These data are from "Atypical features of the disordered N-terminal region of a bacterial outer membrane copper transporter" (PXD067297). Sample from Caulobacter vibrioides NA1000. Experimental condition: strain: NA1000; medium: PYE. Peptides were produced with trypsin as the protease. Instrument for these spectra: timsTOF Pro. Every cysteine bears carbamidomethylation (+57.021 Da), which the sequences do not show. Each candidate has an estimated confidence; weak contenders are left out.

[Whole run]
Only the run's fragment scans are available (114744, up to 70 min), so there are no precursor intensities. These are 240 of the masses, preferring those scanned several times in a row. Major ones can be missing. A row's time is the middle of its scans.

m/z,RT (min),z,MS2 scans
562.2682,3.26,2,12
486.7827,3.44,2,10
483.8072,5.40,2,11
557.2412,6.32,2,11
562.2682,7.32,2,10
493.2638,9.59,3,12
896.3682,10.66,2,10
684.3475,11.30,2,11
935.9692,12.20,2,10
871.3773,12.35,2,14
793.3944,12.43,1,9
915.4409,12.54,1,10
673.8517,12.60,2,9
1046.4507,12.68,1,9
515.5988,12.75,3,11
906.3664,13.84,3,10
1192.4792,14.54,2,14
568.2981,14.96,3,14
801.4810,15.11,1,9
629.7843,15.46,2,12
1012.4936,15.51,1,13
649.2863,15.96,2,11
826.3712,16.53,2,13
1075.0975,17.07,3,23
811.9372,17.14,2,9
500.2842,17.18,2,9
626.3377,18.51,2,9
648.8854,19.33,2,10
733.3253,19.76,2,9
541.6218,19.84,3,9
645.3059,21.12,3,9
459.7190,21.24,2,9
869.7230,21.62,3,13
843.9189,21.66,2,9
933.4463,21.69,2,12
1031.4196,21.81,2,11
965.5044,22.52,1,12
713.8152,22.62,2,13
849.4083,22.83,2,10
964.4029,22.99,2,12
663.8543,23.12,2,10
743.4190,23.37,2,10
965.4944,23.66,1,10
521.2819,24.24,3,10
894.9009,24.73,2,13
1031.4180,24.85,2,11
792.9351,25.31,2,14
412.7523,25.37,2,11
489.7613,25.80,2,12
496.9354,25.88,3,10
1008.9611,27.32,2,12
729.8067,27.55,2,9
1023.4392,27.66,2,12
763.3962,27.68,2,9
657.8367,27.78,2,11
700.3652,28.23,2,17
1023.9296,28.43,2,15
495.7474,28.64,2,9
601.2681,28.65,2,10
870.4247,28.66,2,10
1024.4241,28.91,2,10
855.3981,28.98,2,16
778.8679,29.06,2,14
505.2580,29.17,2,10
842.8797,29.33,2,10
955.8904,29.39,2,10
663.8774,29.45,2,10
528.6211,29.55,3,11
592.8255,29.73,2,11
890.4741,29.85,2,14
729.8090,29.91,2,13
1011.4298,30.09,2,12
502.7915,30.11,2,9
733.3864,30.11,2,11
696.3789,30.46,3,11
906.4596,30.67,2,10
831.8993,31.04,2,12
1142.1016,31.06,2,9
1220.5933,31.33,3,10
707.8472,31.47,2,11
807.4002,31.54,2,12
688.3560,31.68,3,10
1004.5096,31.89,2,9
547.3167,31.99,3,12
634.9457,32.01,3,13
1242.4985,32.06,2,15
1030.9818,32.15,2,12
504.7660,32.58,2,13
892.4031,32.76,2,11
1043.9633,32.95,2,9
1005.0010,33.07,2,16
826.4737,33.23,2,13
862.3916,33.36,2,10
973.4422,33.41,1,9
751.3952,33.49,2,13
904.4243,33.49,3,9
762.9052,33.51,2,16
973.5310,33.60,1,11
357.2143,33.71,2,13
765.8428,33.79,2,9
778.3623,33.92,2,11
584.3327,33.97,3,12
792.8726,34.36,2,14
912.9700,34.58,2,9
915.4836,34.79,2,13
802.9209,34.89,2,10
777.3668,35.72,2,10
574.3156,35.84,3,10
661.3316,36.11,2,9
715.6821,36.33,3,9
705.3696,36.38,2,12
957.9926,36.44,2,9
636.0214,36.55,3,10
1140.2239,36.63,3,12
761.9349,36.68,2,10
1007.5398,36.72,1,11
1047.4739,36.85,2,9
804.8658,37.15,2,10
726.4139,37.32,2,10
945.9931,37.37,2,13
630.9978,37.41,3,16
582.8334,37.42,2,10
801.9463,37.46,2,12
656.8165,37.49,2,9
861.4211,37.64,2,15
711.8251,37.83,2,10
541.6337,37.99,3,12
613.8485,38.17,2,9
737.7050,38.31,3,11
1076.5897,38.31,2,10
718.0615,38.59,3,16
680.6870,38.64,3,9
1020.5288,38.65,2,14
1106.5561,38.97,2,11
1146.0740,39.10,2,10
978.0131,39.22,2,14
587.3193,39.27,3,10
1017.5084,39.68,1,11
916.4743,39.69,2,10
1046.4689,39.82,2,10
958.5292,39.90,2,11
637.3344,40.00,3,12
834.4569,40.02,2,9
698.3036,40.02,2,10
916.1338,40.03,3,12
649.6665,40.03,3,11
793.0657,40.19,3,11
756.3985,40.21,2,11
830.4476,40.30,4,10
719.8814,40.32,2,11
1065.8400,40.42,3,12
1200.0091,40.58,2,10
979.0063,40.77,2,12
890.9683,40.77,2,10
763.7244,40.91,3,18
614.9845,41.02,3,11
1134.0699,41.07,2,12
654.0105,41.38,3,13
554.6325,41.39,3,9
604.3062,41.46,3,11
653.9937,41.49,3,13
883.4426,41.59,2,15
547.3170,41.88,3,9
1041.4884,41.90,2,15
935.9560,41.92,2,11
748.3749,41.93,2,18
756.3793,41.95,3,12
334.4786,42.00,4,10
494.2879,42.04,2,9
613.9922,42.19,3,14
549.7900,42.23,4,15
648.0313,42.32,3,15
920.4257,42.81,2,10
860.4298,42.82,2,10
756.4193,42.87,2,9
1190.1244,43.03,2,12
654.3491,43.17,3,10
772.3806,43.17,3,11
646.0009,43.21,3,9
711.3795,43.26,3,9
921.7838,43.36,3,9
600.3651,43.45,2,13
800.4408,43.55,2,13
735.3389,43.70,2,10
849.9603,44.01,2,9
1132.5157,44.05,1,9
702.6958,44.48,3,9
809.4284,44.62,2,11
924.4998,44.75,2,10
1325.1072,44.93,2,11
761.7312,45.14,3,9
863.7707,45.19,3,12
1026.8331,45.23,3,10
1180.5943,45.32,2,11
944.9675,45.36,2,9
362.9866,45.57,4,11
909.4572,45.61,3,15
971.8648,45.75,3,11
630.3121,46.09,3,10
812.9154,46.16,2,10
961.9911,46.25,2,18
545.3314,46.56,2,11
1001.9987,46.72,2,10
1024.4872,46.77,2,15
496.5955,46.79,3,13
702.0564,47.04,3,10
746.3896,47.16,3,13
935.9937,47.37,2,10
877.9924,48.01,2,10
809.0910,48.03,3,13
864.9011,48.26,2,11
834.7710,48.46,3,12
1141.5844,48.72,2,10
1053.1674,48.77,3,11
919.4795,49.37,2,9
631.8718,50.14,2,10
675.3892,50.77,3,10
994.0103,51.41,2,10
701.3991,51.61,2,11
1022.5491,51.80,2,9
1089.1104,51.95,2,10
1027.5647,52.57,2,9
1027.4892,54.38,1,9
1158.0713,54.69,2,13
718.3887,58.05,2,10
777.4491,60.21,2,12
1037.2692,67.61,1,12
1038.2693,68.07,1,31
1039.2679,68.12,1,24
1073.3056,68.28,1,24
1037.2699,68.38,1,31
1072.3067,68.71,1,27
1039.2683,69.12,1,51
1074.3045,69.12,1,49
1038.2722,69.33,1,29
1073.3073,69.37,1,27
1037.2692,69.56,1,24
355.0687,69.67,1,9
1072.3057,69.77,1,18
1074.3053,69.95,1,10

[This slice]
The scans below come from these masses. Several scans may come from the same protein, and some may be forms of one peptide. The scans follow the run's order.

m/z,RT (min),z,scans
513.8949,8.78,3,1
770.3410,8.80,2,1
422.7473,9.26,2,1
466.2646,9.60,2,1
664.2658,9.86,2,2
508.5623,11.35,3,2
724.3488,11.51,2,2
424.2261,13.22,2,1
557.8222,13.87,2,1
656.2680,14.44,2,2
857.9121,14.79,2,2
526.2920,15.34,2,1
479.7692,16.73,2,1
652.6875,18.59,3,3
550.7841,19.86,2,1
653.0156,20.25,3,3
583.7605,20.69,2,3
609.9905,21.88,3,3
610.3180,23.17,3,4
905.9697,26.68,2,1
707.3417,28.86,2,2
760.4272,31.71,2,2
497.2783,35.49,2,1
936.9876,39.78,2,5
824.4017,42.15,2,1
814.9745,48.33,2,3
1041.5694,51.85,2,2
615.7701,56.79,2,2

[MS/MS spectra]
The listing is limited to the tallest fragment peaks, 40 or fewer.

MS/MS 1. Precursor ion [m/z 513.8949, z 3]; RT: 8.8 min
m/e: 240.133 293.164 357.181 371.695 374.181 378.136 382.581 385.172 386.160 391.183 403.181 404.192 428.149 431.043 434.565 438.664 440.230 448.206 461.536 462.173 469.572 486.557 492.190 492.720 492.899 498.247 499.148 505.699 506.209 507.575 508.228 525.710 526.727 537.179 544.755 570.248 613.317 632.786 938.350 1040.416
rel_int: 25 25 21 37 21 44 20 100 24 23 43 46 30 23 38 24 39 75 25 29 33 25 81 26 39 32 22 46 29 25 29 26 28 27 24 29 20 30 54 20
Marked peaks:
391.183 → y3
403.181 → b3
613.317 → b5
385.172 → b3-H2O
386.160 → b3-NH3
492.720 → b8-H2O 2+
508.228 → precursor-NH3 3+
Potential peptides:
* HQHPLQCTM[+15.9949]EKD | good

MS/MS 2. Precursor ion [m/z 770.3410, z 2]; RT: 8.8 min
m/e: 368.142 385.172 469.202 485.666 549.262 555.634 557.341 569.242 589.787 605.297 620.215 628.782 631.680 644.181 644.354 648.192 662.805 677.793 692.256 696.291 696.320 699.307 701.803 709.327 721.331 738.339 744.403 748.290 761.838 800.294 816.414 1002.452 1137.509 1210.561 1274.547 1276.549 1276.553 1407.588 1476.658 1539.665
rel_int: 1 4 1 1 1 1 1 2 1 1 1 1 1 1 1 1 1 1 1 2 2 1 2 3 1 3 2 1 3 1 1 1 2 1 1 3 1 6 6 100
Marked peaks:
569.242 → y9 2+
1274.547 → y10
701.803 → y11 2+
1002.452 → b8
628.782 → y10-H2O 2+
385.172 → b3-H2O
738.339 → precursor-CH4SO 2+
1539.665 → precursor
Potential peptides:
* HQHPLQCTM[+15.9949]EKD | good

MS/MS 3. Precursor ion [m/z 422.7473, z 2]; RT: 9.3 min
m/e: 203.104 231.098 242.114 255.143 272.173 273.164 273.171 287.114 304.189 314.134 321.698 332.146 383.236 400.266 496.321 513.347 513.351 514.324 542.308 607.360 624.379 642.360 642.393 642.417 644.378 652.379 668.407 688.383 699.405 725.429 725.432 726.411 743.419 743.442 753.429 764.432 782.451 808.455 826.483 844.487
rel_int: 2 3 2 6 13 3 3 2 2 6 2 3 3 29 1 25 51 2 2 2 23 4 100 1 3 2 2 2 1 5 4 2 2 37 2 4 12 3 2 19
Marked peaks:
272.173 → y2
400.266 → y3
513.351 → y4
642.393 → y5
321.698 → y5 2+
743.442 → y6
203.104 → b2
332.146 → b3
255.143 → y2-NH3
383.236 → y3-NH3
496.321 → y4-NH3
624.379 → y5-H2O
725.429 → y6-H2O
726.411 → y6-NH3
314.134 → b3-H2O
844.487 → precursor
231.098 → TE internal
Potential peptides:
* TTELKPR | firm

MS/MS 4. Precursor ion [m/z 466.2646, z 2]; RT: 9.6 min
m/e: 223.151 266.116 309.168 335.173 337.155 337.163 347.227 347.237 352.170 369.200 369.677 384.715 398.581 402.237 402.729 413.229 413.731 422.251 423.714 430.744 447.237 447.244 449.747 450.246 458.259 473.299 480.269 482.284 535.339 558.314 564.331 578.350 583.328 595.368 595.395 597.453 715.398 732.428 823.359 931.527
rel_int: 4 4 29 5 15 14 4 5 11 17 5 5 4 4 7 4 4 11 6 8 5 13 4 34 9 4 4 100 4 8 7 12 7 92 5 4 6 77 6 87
Marked peaks:
369.200 → y3
482.284 → y4
595.368 → y5
732.428 → y6
402.237 → y7 2+
430.744 → y8 2+
337.163 → b4
450.246 → b5
352.170 → y3-NH3
715.398 → y6-NH3
309.168 → a4
422.251 → a5
931.527 → precursor
Potential peptides:
* AGAHLLHGR | firm

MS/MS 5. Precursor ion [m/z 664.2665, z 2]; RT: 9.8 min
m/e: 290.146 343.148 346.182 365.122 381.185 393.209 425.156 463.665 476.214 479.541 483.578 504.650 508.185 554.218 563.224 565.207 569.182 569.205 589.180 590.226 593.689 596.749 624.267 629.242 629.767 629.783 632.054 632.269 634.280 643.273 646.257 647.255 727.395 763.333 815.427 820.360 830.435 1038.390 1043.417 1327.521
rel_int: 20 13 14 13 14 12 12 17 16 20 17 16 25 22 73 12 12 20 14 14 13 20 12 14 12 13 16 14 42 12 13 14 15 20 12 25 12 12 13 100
Marked peaks:
290.146 → y2
476.214 → y4
634.280 → y6
763.333 → y7
563.224 → y11 2+
508.185 → b5
565.207 → b6
1038.390 → b11
554.218 → y11-H2O 2+
632.269 → precursor-CH4SO 2+
1327.521 → precursor
Potential peptides:
* AMM[+15.9949]GTGEGTGEDR | good
* AM[+15.9949]MGTGEGTGEDR | speculative
The fragments leave the site open.

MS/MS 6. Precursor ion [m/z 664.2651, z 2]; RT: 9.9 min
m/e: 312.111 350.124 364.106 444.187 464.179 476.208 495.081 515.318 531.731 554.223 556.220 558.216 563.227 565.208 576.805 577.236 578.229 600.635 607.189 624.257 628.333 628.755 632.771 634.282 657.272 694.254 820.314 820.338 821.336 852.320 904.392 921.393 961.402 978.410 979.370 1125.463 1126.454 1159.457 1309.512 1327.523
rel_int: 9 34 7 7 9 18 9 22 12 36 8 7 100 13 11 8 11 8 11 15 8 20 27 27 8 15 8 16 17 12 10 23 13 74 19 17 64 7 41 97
Same precursor as scan 5 and at about the same time. Shared peaks include scan 5's b6, y4, y6 and y11 2+.
Marked peaks:
476.208 → y4
634.282 → y6
820.338 → y8
921.393 → y9
978.410 → y10
1125.463 → y11
563.227 → y11 2+
628.755 → y12 2+
350.124 → b3
565.208 → b6
694.254 → b7
852.320 → b9
961.402 → y10-NH3
554.223 → y11-H2O 2+
1327.523 → precursor
Potential peptides:
* AMM[+15.9949]GTGEGTGEDR | firm

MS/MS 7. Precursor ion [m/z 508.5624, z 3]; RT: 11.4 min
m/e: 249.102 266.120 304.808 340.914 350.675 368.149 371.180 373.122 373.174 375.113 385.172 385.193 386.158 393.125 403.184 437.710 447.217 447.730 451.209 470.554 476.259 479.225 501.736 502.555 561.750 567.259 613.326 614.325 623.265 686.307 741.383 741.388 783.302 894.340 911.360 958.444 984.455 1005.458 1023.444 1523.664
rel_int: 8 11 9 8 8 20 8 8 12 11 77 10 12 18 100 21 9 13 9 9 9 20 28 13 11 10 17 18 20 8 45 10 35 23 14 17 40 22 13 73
Marked peaks:
623.265 → y5
783.302 → y6
911.360 → y7
266.120 → b2
403.184 → b3
613.326 → b5
741.383 → b6
451.209 → b7 2+
501.736 → b8 2+
567.259 → b9 2+
373.174 → y3-H2O
894.340 → y7-NH3
249.102 → b2-NH3
385.172 → b3-H2O
386.158 → b3-NH3
984.455 → b8-H2O
502.555 → precursor-H2O 3+
375.113 → CTM-H2O internal
393.125 → CTM internal
476.259 → QHPL internal
Potential peptides:
* HQHPLQCTMEKD | firm

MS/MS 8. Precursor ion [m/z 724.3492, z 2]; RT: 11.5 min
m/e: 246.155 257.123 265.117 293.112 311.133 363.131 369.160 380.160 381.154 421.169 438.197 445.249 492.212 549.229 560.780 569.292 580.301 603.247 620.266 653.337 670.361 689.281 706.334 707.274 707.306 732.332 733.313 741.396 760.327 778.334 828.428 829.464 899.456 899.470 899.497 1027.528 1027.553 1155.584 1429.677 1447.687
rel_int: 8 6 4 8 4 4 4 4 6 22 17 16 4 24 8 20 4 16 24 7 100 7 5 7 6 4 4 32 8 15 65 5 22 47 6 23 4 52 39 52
Marked peaks:
246.155 → y2
445.249 → y4
670.361 → y6
741.396 → y7
828.428 → y8
899.470 → y9
1027.528 → y10
1155.584 → y11
293.112 → b2
421.169 → b3
549.229 → b4
620.266 → b5
778.334 → b7
653.337 → y6-NH3
569.292 → y11-H2O 2+
689.281 → b6-H2O
760.327 → b7-H2O
265.117 → a2
1447.687 → precursor
257.123 → QQ internal
Potential peptides:
* YEQQASAPQAQAR | firm

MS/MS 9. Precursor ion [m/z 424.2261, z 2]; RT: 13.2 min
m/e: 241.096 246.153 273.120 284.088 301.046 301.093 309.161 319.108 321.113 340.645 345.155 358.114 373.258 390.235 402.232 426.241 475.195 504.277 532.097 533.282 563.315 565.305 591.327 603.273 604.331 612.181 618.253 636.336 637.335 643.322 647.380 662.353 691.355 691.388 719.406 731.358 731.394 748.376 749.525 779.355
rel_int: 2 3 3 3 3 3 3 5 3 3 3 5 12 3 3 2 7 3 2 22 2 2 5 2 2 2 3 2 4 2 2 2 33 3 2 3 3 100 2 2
Marked peaks:
373.258 → y3
533.282 → y4
691.355 → y6
748.376 → y7
475.195 → b5
309.161 → y5-NH3 2+
731.358 → y7-NH3
301.093 → GTC-H2O internal
319.108 → GTC internal
Potential peptides:
* VGGTCVVR | firm

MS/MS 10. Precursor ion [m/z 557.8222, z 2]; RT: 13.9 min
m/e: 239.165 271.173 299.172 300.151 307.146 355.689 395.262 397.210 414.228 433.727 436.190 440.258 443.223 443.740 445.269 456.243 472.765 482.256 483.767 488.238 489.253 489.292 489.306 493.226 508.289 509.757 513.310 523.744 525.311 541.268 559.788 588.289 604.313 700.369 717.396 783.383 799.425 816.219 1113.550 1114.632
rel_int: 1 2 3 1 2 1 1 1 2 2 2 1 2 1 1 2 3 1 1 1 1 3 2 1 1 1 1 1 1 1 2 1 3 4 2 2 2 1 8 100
Marked peaks:
489.292 → y4
604.313 → y5
717.396 → y6
472.765 → y8 2+
508.289 → y9 2+
299.172 → b3
700.369 → y6-NH3
271.173 → a3
1114.632 → precursor
Potential peptides:
* VAQVIDSARR | good

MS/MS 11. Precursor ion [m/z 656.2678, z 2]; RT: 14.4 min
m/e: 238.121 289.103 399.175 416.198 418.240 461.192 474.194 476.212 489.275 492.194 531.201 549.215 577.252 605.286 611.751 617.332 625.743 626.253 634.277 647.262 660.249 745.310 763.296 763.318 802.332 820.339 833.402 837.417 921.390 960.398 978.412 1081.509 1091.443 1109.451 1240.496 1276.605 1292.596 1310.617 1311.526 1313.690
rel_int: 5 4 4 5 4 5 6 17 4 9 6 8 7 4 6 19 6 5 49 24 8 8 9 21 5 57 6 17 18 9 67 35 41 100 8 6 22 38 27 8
Compared with scan 6, the neutral mass is about 15.99 Da lighter. The peaks in common include scan 6's y4, y6, y8, y9 and y10. Shifted by that mass: that scan's b6 to 549.215, y11 to 1109.451.
Marked peaks:
476.212 → y4
577.252 → y5
634.277 → y6
763.318 → y7
820.339 → y8
921.390 → y9
461.192 → y9 2+
978.412 → y10
1109.451 → y11
1240.496 → y12
492.194 → b5
549.215 → b6
745.310 → y7-H2O
802.332 → y8-H2O
960.398 → y10-H2O
1091.443 → y11-H2O
611.751 → y12-H2O 2+
531.201 → b6-H2O
660.249 → b7-H2O
647.262 → precursor-H2O 2+
1311.526 → precursor
Potential peptides:
* AMMGTGEGTGEDR | firm

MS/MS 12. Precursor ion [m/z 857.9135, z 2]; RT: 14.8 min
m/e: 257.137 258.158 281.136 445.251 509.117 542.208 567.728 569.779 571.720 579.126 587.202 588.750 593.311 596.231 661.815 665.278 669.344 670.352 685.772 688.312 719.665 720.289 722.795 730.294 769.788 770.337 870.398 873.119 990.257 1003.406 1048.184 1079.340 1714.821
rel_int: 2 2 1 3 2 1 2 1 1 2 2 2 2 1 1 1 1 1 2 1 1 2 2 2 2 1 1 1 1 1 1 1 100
Against scan 8, this peptide measures about 267.13 Da heavier. The peaks in common include scan 8's y4 and y6. Shifted by that mass: that scan's b3 to 688.312 (b5 here).
Marked peaks:
445.251 → y4
670.352 → y6
688.312 → b5
569.779 → y11-NH3 2+
1714.821 → precursor
Potential peptides:
* [-17.0265]-QRYEQQASAPQAQAR | tentative

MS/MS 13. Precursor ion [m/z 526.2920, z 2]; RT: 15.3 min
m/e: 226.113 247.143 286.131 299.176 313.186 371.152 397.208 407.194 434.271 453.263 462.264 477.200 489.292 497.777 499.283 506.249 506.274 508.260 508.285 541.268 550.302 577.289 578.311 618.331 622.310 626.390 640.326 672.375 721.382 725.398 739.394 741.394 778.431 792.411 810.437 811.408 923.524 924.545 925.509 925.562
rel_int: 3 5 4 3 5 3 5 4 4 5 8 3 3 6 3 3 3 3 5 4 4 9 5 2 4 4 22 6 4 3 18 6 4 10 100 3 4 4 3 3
Marked peaks:
397.208 → y3
640.326 → y5
739.394 → y6
810.437 → y7
923.524 → y8
462.264 → y8 2+
497.777 → y9 2+
313.186 → b4
508.285 → y4-NH3
622.310 → y5-H2O
721.382 → y6-H2O
792.411 → y7-H2O
453.263 → y8-H2O 2+
407.194 → DKY internal
Potential peptides:
* GAIAVDKYSK | firm

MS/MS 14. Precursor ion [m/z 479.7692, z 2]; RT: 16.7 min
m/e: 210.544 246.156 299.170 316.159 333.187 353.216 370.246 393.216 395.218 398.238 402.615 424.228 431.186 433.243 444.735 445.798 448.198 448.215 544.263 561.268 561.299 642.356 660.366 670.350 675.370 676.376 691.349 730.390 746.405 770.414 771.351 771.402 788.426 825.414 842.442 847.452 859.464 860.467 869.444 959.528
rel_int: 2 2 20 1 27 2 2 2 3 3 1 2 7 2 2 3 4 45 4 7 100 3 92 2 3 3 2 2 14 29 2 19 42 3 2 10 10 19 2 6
Relative to scan 10, the neutral mass is about 156.11 Da lighter. Recurring here: that scan's b3. Shifted by that mass: that scan's y4 to 333.187 (y3 here), y5 to 448.215 (y4 here), y6 to 561.299 (y5 here).
Marked peaks:
246.156 → y2
333.187 → y3
448.215 → y4
561.299 → y5
660.366 → y6
788.426 → y7
859.464 → y8
299.170 → b3
398.238 → b4
316.159 → y3-NH3
431.186 → y4-NH3
642.356 → y6-H2O
770.414 → y7-H2O
771.402 → y7-NH3
842.442 → y8-NH3
370.246 → a4
Potential peptides:
* VAQVIDSAR | firm

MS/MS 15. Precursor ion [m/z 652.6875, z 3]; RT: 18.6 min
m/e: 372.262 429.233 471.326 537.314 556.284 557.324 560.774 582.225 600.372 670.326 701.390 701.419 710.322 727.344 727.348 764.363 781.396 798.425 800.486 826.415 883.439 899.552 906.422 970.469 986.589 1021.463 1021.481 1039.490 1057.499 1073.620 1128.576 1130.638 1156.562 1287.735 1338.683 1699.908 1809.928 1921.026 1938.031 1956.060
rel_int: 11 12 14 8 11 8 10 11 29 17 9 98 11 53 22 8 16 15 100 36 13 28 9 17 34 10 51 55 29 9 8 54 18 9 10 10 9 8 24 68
Marked peaks:
372.262 → y3
471.326 → y4
600.372 → y5
701.419 → y6
800.486 → y7
899.552 → y8
986.589 → y9
1073.620 → y10
537.314 → y10 2+
1130.638 → y11
1699.908 → y18
556.284 → b6
670.326 → b7
727.348 → b8
826.415 → b9
883.439 → b10
970.469 → b11
1057.499 → b12
1156.562 → b13
1809.928 → b19
710.322 → b8-NH3
1039.490 → b12-H2O
1338.683 → b15-H2O
798.425 → a9
1128.576 → a13
1956.060 → precursor
429.233 → VVTE internal
Potential peptides:
* KQGGQGNGVGSSVVTEVKPK | firm

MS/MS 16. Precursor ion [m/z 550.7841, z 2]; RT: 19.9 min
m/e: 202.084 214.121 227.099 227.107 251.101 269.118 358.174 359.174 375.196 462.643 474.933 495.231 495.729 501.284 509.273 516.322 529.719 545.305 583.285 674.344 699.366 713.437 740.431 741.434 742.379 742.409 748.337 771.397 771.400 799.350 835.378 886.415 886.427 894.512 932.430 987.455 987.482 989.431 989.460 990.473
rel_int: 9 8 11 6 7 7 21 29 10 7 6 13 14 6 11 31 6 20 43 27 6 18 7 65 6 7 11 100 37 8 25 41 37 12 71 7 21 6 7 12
Marked peaks:
375.196 → y3
545.305 → y5
674.344 → y6
771.400 → y7
886.427 → y8
987.482 → y9
358.174 → y3-NH3
Potential peptides:
* ITDPEAVAER | firm

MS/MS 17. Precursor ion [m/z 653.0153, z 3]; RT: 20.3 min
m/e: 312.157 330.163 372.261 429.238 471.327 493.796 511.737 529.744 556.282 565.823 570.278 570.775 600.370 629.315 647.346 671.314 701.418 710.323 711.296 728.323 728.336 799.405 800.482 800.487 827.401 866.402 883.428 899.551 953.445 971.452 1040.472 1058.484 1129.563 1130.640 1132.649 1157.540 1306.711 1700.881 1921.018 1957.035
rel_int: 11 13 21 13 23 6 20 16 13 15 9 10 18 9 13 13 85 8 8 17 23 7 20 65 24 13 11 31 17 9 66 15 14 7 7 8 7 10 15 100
Compared with scan 15, the neutral mass is about 0.98 Da heavier. Recurring here: that scan's b6, y3, y4, y5, y6, y7, y8 and y11. Shifted by that mass: that scan's b7 to 671.314, b8 to 728.336, b9 to 827.401, b11 to 971.452, b12 to 1058.484.
Marked peaks:
372.261 → y3
471.327 → y4
600.370 → y5
701.418 → y6
800.487 → y7
899.551 → y8
493.796 → y9 2+
1130.640 → y11
565.823 → y11 2+
1700.881 → y18
556.282 → b6
671.314 → b7
728.336 → b8
827.401 → b9
971.452 → b11
1058.484 → b12
529.744 → b12 2+
710.323 → b8-H2O
866.402 → b10-H2O
953.445 → b11-H2O
1040.472 → b12-H2O
570.278 → b13-H2O 2+
799.405 → a9
647.346 → precursor-NH3 3+
1957.035 → precursor
312.157 → VTE-H2O internal
330.163 → VTE internal
570.775 → b13-H2O 2+ 13C
Potential peptides:
* KQGGQGN[+0.9840]GVGSSVVTEVKPK | good

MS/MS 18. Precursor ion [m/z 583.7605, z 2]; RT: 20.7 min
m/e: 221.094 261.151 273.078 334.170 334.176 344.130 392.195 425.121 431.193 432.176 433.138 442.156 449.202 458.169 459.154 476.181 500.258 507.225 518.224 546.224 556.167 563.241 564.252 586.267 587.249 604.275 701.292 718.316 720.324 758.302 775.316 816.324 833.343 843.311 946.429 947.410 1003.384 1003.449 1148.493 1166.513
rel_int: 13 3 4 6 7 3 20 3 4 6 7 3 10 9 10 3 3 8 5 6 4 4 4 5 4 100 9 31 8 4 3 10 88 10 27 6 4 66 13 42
Marked peaks:
718.316 → y6
833.343 → y7
946.429 → y8
1003.449 → y9
221.094 → b2
334.176 → b3
449.202 → b4
701.292 → y6-NH3
816.324 → y7-NH3
431.193 → b4-H2O
518.224 → b5-H2O
1003.384 → b9-NH3
1166.513 → precursor
Potential peptides:
* YGLDSD[-18.0106]LNCK | tentative
* YGLDS[-18.0106]DLNCK | tentative
The fragments leave the site open.

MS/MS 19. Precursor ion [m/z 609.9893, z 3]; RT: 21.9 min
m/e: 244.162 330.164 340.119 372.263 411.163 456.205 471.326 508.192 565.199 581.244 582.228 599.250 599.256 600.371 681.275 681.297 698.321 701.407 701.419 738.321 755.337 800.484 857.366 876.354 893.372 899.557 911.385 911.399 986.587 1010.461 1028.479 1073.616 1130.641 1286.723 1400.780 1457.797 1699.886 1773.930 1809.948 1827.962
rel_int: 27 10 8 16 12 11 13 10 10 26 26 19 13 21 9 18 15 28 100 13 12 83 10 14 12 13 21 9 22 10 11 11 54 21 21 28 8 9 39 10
Against scan 15, this peptide measures about 128.09 Da lighter. Recurring here: scan 15's y5, y6, y7, y8, y9, y10, y11 and y18. Moved by the same mass: scan 15's b8 to 599.256 (b7 here), b9 to 698.321 (b8 here), b10 to 755.337 (b9 here), b13 to 1028.479 (b12 here).
Marked peaks:
244.162 → y2
372.263 → y3
471.326 → y4
600.371 → y5
701.419 → y6
800.484 → y7
899.557 → y8
986.587 → y9
1073.616 → y10
1130.641 → y11
1286.723 → y13
1400.780 → y14
1457.797 → y15
1699.886 → y18
599.256 → b7
698.321 → b8
755.337 → b9
1028.479 → b12
411.163 → b5-NH3
581.244 → b7-H2O
582.228 → b7-NH3
681.297 → b8-NH3
738.321 → b9-NH3
911.399 → b11-H2O
1010.461 → b12-H2O
1827.962 → precursor
330.164 → VTE internal
Potential peptides:
* QGGQGNGVGSSVVTEVKPK | firm

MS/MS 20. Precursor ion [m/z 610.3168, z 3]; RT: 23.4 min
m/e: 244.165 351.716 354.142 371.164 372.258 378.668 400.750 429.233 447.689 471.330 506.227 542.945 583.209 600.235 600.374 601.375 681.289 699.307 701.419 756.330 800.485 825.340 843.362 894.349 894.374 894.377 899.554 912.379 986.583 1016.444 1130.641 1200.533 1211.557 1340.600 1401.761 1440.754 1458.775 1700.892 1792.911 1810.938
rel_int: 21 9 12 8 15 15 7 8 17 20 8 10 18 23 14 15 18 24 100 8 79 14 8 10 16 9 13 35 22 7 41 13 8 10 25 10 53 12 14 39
Compared with scan 19, the neutral mass is about 0.98 Da heavier. Recurring here: scan 19's y3, y4, y5, y6, y7, y8, y9 and y11. Shifted by that mass: that scan's b7 to 600.235, b8 to 699.307, b9 to 756.330, y14 to 1401.761, y15 to 1458.775.
Marked peaks:
244.165 → y2
372.258 → y3
471.330 → y4
600.374 → y5
701.419 → y6
800.485 → y7
400.750 → y7 2+
899.554 → y8
986.583 → y9
1130.641 → y11
1401.761 → y14
1458.775 → y15
1700.892 → y18
371.164 → b4
600.235 → b7
699.307 → b8
756.330 → b9
843.362 → b10
1440.754 → y15-H2O
354.142 → b4-NH3
583.209 → b7-NH3
681.289 → b8-H2O
825.340 → b10-H2O
912.379 → b11-H2O
1211.557 → b14-H2O
1340.600 → b15-H2O
429.233 → VVTE internal
Potential peptides:
* QGGQGN[+0.9840]GVGSSVVTEVKPK | good

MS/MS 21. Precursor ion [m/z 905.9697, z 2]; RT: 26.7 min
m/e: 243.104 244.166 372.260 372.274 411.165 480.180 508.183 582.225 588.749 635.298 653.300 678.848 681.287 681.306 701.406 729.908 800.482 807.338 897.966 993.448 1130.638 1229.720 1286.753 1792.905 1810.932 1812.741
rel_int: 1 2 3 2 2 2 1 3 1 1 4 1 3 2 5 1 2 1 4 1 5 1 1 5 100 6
Against scan 19, this peptide measures about 17.02 Da lighter. Shared peaks include that scan's y2, y3, y6, y7 and y11. Shifted by that mass: that scan's b7 to 582.225, b8 to 681.287.
Marked peaks:
244.166 → y2
372.260 → y3
701.406 → y6
800.482 → y7
1130.638 → y11
1229.720 → y12
1286.753 → y13
411.165 → b5
582.225 → b7
681.287 → b8
508.183 → b6-NH3
807.338 → b10-H2O
993.448 → b12-H2O
653.300 → a8
1810.932 → precursor
Potential peptides:
* [-17.0265]-QGGQGNGVGSSVVTEVKPK | good

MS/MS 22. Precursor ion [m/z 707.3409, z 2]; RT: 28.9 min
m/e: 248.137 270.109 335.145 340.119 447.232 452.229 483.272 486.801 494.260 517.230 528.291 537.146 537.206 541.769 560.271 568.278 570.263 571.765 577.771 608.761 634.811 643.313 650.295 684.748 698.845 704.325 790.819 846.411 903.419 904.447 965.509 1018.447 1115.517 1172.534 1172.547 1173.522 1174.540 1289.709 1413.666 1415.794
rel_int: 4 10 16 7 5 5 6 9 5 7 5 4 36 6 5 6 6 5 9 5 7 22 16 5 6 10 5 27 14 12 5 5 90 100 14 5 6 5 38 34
Marked peaks:
335.145 → y2
537.206 → y4
650.295 → y5
846.411 → y7
903.419 → y8
452.229 → y8 2+
1018.447 → y9
1115.517 → y10
1172.534 → y11
643.313 → y12 2+
568.278 → b7
577.771 → y11-H2O 2+
634.811 → y12-NH3 2+
270.109 → GPD internal
Potential peptides:
* GAIGPDGPVLSDCR | firm

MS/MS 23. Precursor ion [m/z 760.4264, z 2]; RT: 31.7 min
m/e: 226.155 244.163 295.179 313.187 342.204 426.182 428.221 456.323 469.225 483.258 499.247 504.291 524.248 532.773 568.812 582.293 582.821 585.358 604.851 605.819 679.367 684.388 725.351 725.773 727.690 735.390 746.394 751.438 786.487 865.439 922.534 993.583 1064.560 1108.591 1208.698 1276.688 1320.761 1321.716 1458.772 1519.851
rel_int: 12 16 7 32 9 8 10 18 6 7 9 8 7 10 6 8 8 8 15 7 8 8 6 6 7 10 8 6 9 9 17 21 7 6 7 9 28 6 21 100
Marked peaks:
244.163 → y2
456.323 → y4
585.358 → y5
922.534 → y8
993.583 → y9
1108.591 → y10
1320.761 → y12
313.187 → b3
735.390 → b7
532.773 → b10 2+
1276.688 → b12
226.155 → y2-H2O
295.179 → b3-H2O
1519.851 → precursor
342.204 → EVL internal
Potential peptides:
* AQIVDAHTVEVLPK | firm

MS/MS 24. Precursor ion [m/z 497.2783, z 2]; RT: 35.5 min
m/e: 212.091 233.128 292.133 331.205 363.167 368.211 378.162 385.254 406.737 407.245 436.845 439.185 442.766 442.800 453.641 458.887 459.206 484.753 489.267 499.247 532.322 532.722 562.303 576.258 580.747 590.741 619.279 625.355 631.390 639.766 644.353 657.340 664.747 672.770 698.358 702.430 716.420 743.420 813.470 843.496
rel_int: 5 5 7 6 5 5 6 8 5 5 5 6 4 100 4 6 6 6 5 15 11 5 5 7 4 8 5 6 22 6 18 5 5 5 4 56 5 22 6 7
Marked peaks:
385.254 → y3
532.322 → y4
631.390 → y5
702.430 → y6
292.133 → b2
363.167 → b3
813.470 → y7-NH3
Potential peptides:
* YQAVFPIR | firm

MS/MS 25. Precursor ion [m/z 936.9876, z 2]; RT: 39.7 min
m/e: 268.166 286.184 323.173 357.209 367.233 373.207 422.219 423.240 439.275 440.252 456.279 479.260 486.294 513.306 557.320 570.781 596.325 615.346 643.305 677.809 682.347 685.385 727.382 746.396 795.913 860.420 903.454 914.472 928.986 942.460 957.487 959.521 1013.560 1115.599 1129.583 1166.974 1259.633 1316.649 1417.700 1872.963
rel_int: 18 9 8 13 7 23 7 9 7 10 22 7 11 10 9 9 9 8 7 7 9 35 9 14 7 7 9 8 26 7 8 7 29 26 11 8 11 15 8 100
Marked peaks:
373.207 → y3
486.294 → y4
685.385 → y6
1013.560 → y10
1316.649 → y13
1417.700 → y14
456.279 → b5
557.320 → b6
860.420 → b9
1259.633 → b14
268.166 → b3-H2O
367.233 → b4-H2O
727.382 → b8-H2O
1872.963 → precursor
Potential peptides:
* VSVVATGMDGASIAQIEPK | good

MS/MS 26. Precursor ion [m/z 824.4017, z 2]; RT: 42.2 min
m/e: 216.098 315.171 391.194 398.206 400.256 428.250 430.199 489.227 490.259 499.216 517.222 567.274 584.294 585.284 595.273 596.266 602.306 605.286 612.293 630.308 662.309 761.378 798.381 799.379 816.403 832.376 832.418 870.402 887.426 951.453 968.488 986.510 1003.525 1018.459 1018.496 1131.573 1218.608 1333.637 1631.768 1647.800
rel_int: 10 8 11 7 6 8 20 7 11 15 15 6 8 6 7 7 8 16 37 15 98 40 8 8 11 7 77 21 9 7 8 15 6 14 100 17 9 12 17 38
Marked peaks:
391.194 → y3
490.259 → y4
605.286 → y5
662.309 → y6
761.378 → y7
832.418 → y8
1018.496 → y9
1131.573 → y10
1218.608 → y11
1333.637 → y12
216.098 → b2
315.171 → b3
430.199 → b4
517.222 → b5
630.308 → b6
816.403 → b7
887.426 → b8
986.510 → b9
499.216 → b5-H2O
612.293 → b6-H2O
798.381 → b7-H2O
870.402 → b8-NH3
968.488 → b9-H2O
489.227 → a5
1647.800 → precursor
Potential peptides:
* TNVDSIWAVGDVTDR | firm

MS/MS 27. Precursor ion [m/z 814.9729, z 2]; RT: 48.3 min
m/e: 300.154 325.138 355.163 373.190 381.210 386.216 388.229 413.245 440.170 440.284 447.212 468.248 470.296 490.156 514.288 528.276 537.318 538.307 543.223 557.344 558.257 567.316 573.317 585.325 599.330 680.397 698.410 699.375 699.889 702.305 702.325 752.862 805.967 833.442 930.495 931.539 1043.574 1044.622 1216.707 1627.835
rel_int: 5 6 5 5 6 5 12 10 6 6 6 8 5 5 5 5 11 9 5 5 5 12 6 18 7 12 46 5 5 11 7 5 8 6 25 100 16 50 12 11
Marked peaks:
388.229 → y4
931.539 → y9
1044.622 → y10
1216.707 → y12
413.245 → b4
514.288 → b5
585.325 → b6
698.410 → b7
699.889 → y14-H2O 2+
567.316 → b6-H2O
680.397 → b7-H2O
805.967 → precursor-H2O 2+
300.154 → VEA internal
Potential peptides:
* LVEATALPVYALGGVR | good

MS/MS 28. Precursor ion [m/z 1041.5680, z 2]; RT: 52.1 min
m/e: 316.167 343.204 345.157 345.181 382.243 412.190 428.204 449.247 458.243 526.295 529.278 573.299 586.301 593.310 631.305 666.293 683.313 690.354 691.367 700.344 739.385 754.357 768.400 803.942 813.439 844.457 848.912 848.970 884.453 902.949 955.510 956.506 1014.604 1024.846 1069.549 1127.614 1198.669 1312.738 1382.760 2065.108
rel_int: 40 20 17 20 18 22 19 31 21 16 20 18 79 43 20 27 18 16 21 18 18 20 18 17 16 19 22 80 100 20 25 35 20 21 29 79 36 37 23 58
Marked peaks:
690.354 → y6
1127.614 → y10
1198.669 → y11
316.167 → b3
458.243 → b5
586.301 → b6
700.344 → b7
884.453 → b9
955.510 → b10
1069.549 → b11
803.942 → y15-H2O 2+
683.313 → b7-NH3
754.357 → b8-NH3
Potential peptides:
* ALMAAQNAIANPLLDEVSLK | good

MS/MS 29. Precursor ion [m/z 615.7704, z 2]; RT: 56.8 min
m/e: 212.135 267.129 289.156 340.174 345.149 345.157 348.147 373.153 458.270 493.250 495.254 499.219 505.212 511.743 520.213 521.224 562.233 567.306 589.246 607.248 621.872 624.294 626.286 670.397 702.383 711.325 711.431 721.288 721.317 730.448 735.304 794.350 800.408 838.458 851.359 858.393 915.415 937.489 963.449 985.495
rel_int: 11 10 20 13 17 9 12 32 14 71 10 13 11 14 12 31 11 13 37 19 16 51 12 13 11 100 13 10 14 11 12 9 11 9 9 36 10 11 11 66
Marked peaks:
493.250 → y5
624.294 → y6
711.325 → y7
858.393 → y8
373.153 → b4
520.213 → b5
607.248 → b6
589.246 → b6-H2O
345.157 → a4
Potential peptides:
* [-17.0265]-QGGFFSMFGGGR | good

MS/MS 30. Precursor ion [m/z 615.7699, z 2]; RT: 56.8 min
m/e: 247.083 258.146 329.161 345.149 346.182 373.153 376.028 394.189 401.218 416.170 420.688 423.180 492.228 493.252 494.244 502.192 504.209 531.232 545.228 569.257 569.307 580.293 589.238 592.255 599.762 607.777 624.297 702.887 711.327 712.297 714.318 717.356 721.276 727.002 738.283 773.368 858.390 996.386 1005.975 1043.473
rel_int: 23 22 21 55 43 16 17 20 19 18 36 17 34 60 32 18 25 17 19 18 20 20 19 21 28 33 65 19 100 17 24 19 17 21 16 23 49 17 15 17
The same precursor as scan 29 and at about the same time. Shared peaks include that scan's b4, y5, y6, y7 and y8.
Marked peaks:
346.182 → y4
493.252 → y5
624.297 → y6
711.327 → y7
858.390 → y8
373.153 → b4
738.283 → b7
329.161 → y4-NH3
420.688 → y8-H2O 2+
589.238 → b6-H2O
721.276 → b7-NH3
Potential peptides:
* [-17.0265]-QGGFFSMFGGGR | good

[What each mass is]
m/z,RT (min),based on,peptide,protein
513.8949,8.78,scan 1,HQHPLQCTM[+15.9949]EKD,clpS
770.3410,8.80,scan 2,HQHPLQCTM[+15.9949]EKD,clpS
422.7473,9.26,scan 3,TTELKPR,ftsZ
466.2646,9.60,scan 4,AGAHLLHGR,Glutathione reductase (A0A0H3C9N8)
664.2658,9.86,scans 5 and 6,AMM[+15.9949]GTGEGTGEDR,ftsZ
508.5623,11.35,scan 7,HQHPLQCTMEKD,clpS
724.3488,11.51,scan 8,YEQQASAPQAQAR,ftsZ
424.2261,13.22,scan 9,VGGTCVVR,Glutathione reductase (A0A0H3C9N8)
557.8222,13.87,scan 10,VAQVIDSARR,clpS
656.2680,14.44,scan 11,AMMGTGEGTGEDR,ftsZ
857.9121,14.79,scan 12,[-17.0265]-QRYEQQASAPQAQAR (uncertain),"ftsZ, if the peptide is right"
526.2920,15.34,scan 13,GAIAVDKYSK,Glutathione reductase (A0A0H3C9N8)
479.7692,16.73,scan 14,VAQVIDSAR,clpS
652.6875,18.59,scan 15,KQGGQGNGVGSSVVTEVKPK,clpS
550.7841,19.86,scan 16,ITDPEAVAER,Thiamine monophosphate synthase TenI (A0A0H3CDD5)
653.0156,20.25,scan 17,KQGGQGN[+0.9840]GVGSSVVTEVKPK,clpS
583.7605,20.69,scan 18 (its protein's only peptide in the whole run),YGLDSD[-18.0106]LNCK (site uncertain),"SERPINF1 of Bos taurus, a contaminant (rests on one peptide)"
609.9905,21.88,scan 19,QGGQGNGVGSSVVTEVKPK,clpS
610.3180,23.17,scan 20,QGGQGN[+0.9840]GVGSSVVTEVKPK,clpS
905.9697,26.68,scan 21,[-17.0265]-QGGQGNGVGSSVVTEVKPK,clpS
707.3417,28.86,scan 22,GAIGPDGPVLSDCR,HTH LytTR-type domain-containing protein (Q9AAP5)
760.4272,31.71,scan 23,AQIVDAHTVEVLPK,Glutathione reductase (A0A0H3C9N8)
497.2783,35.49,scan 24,YQAVFPIR,HTH LytTR-type domain-containing protein (Q9AAP5)
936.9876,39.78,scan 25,VSVVATGMDGASIAQIEPK,ftsZ
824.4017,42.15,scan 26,TNVDSIWAVGDVTDR,Glutathione reductase (A0A0H3C9N8)
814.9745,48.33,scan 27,LVEATALPVYALGGVR,Thiamine monophosphate synthase TenI (A0A0H3CDD5)
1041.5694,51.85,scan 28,ALMAAQNAIANPLLDEVSLK,ftsZ
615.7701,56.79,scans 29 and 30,[-17.0265]-QGGFFSMFGGGR,ftsZ

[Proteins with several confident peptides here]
- Scans 1, 2, 7, 10, 14, 15, 17, 19, 20 and 21: 5 peptides of ATP-dependent Clp protease adapter protein ClpS (clpS, B8GZM8). These scans cover residues 5-24 and 88-109 of its 109 residues.
- Scans 3, 5, 6, 8, 11, 25, 28, 29 and 30: 6 peptides of Cell division protein FtsZ (ftsZ, B8H080). These scans cover residues 10-16, 227-259, 312-330, 448-459 and 462-474 of its 508 residues. Scan 12 may belong here too.
- Scans 4, 9, 13, 23 and 26: 5 peptides of Glutathione reductase (CCNA_02387, A0A0H3C9N8). These scans cover residues 39-46, 106-128 and 290-314 of its 466 residues.
- Scans 16 and 27: 2 peptides of Thiamine monophosphate synthase TenI (CCNA_03862, A0A0H3CDD5). These scans cover residues 39-48 and 168-183 of its 206 residues.
- Scans 22 and 24: 2 peptides of HTH LytTR-type domain-containing protein (CC_0551, Q9AAP5). These scans cover residues 71-84 and 149-156 of its 521 residues.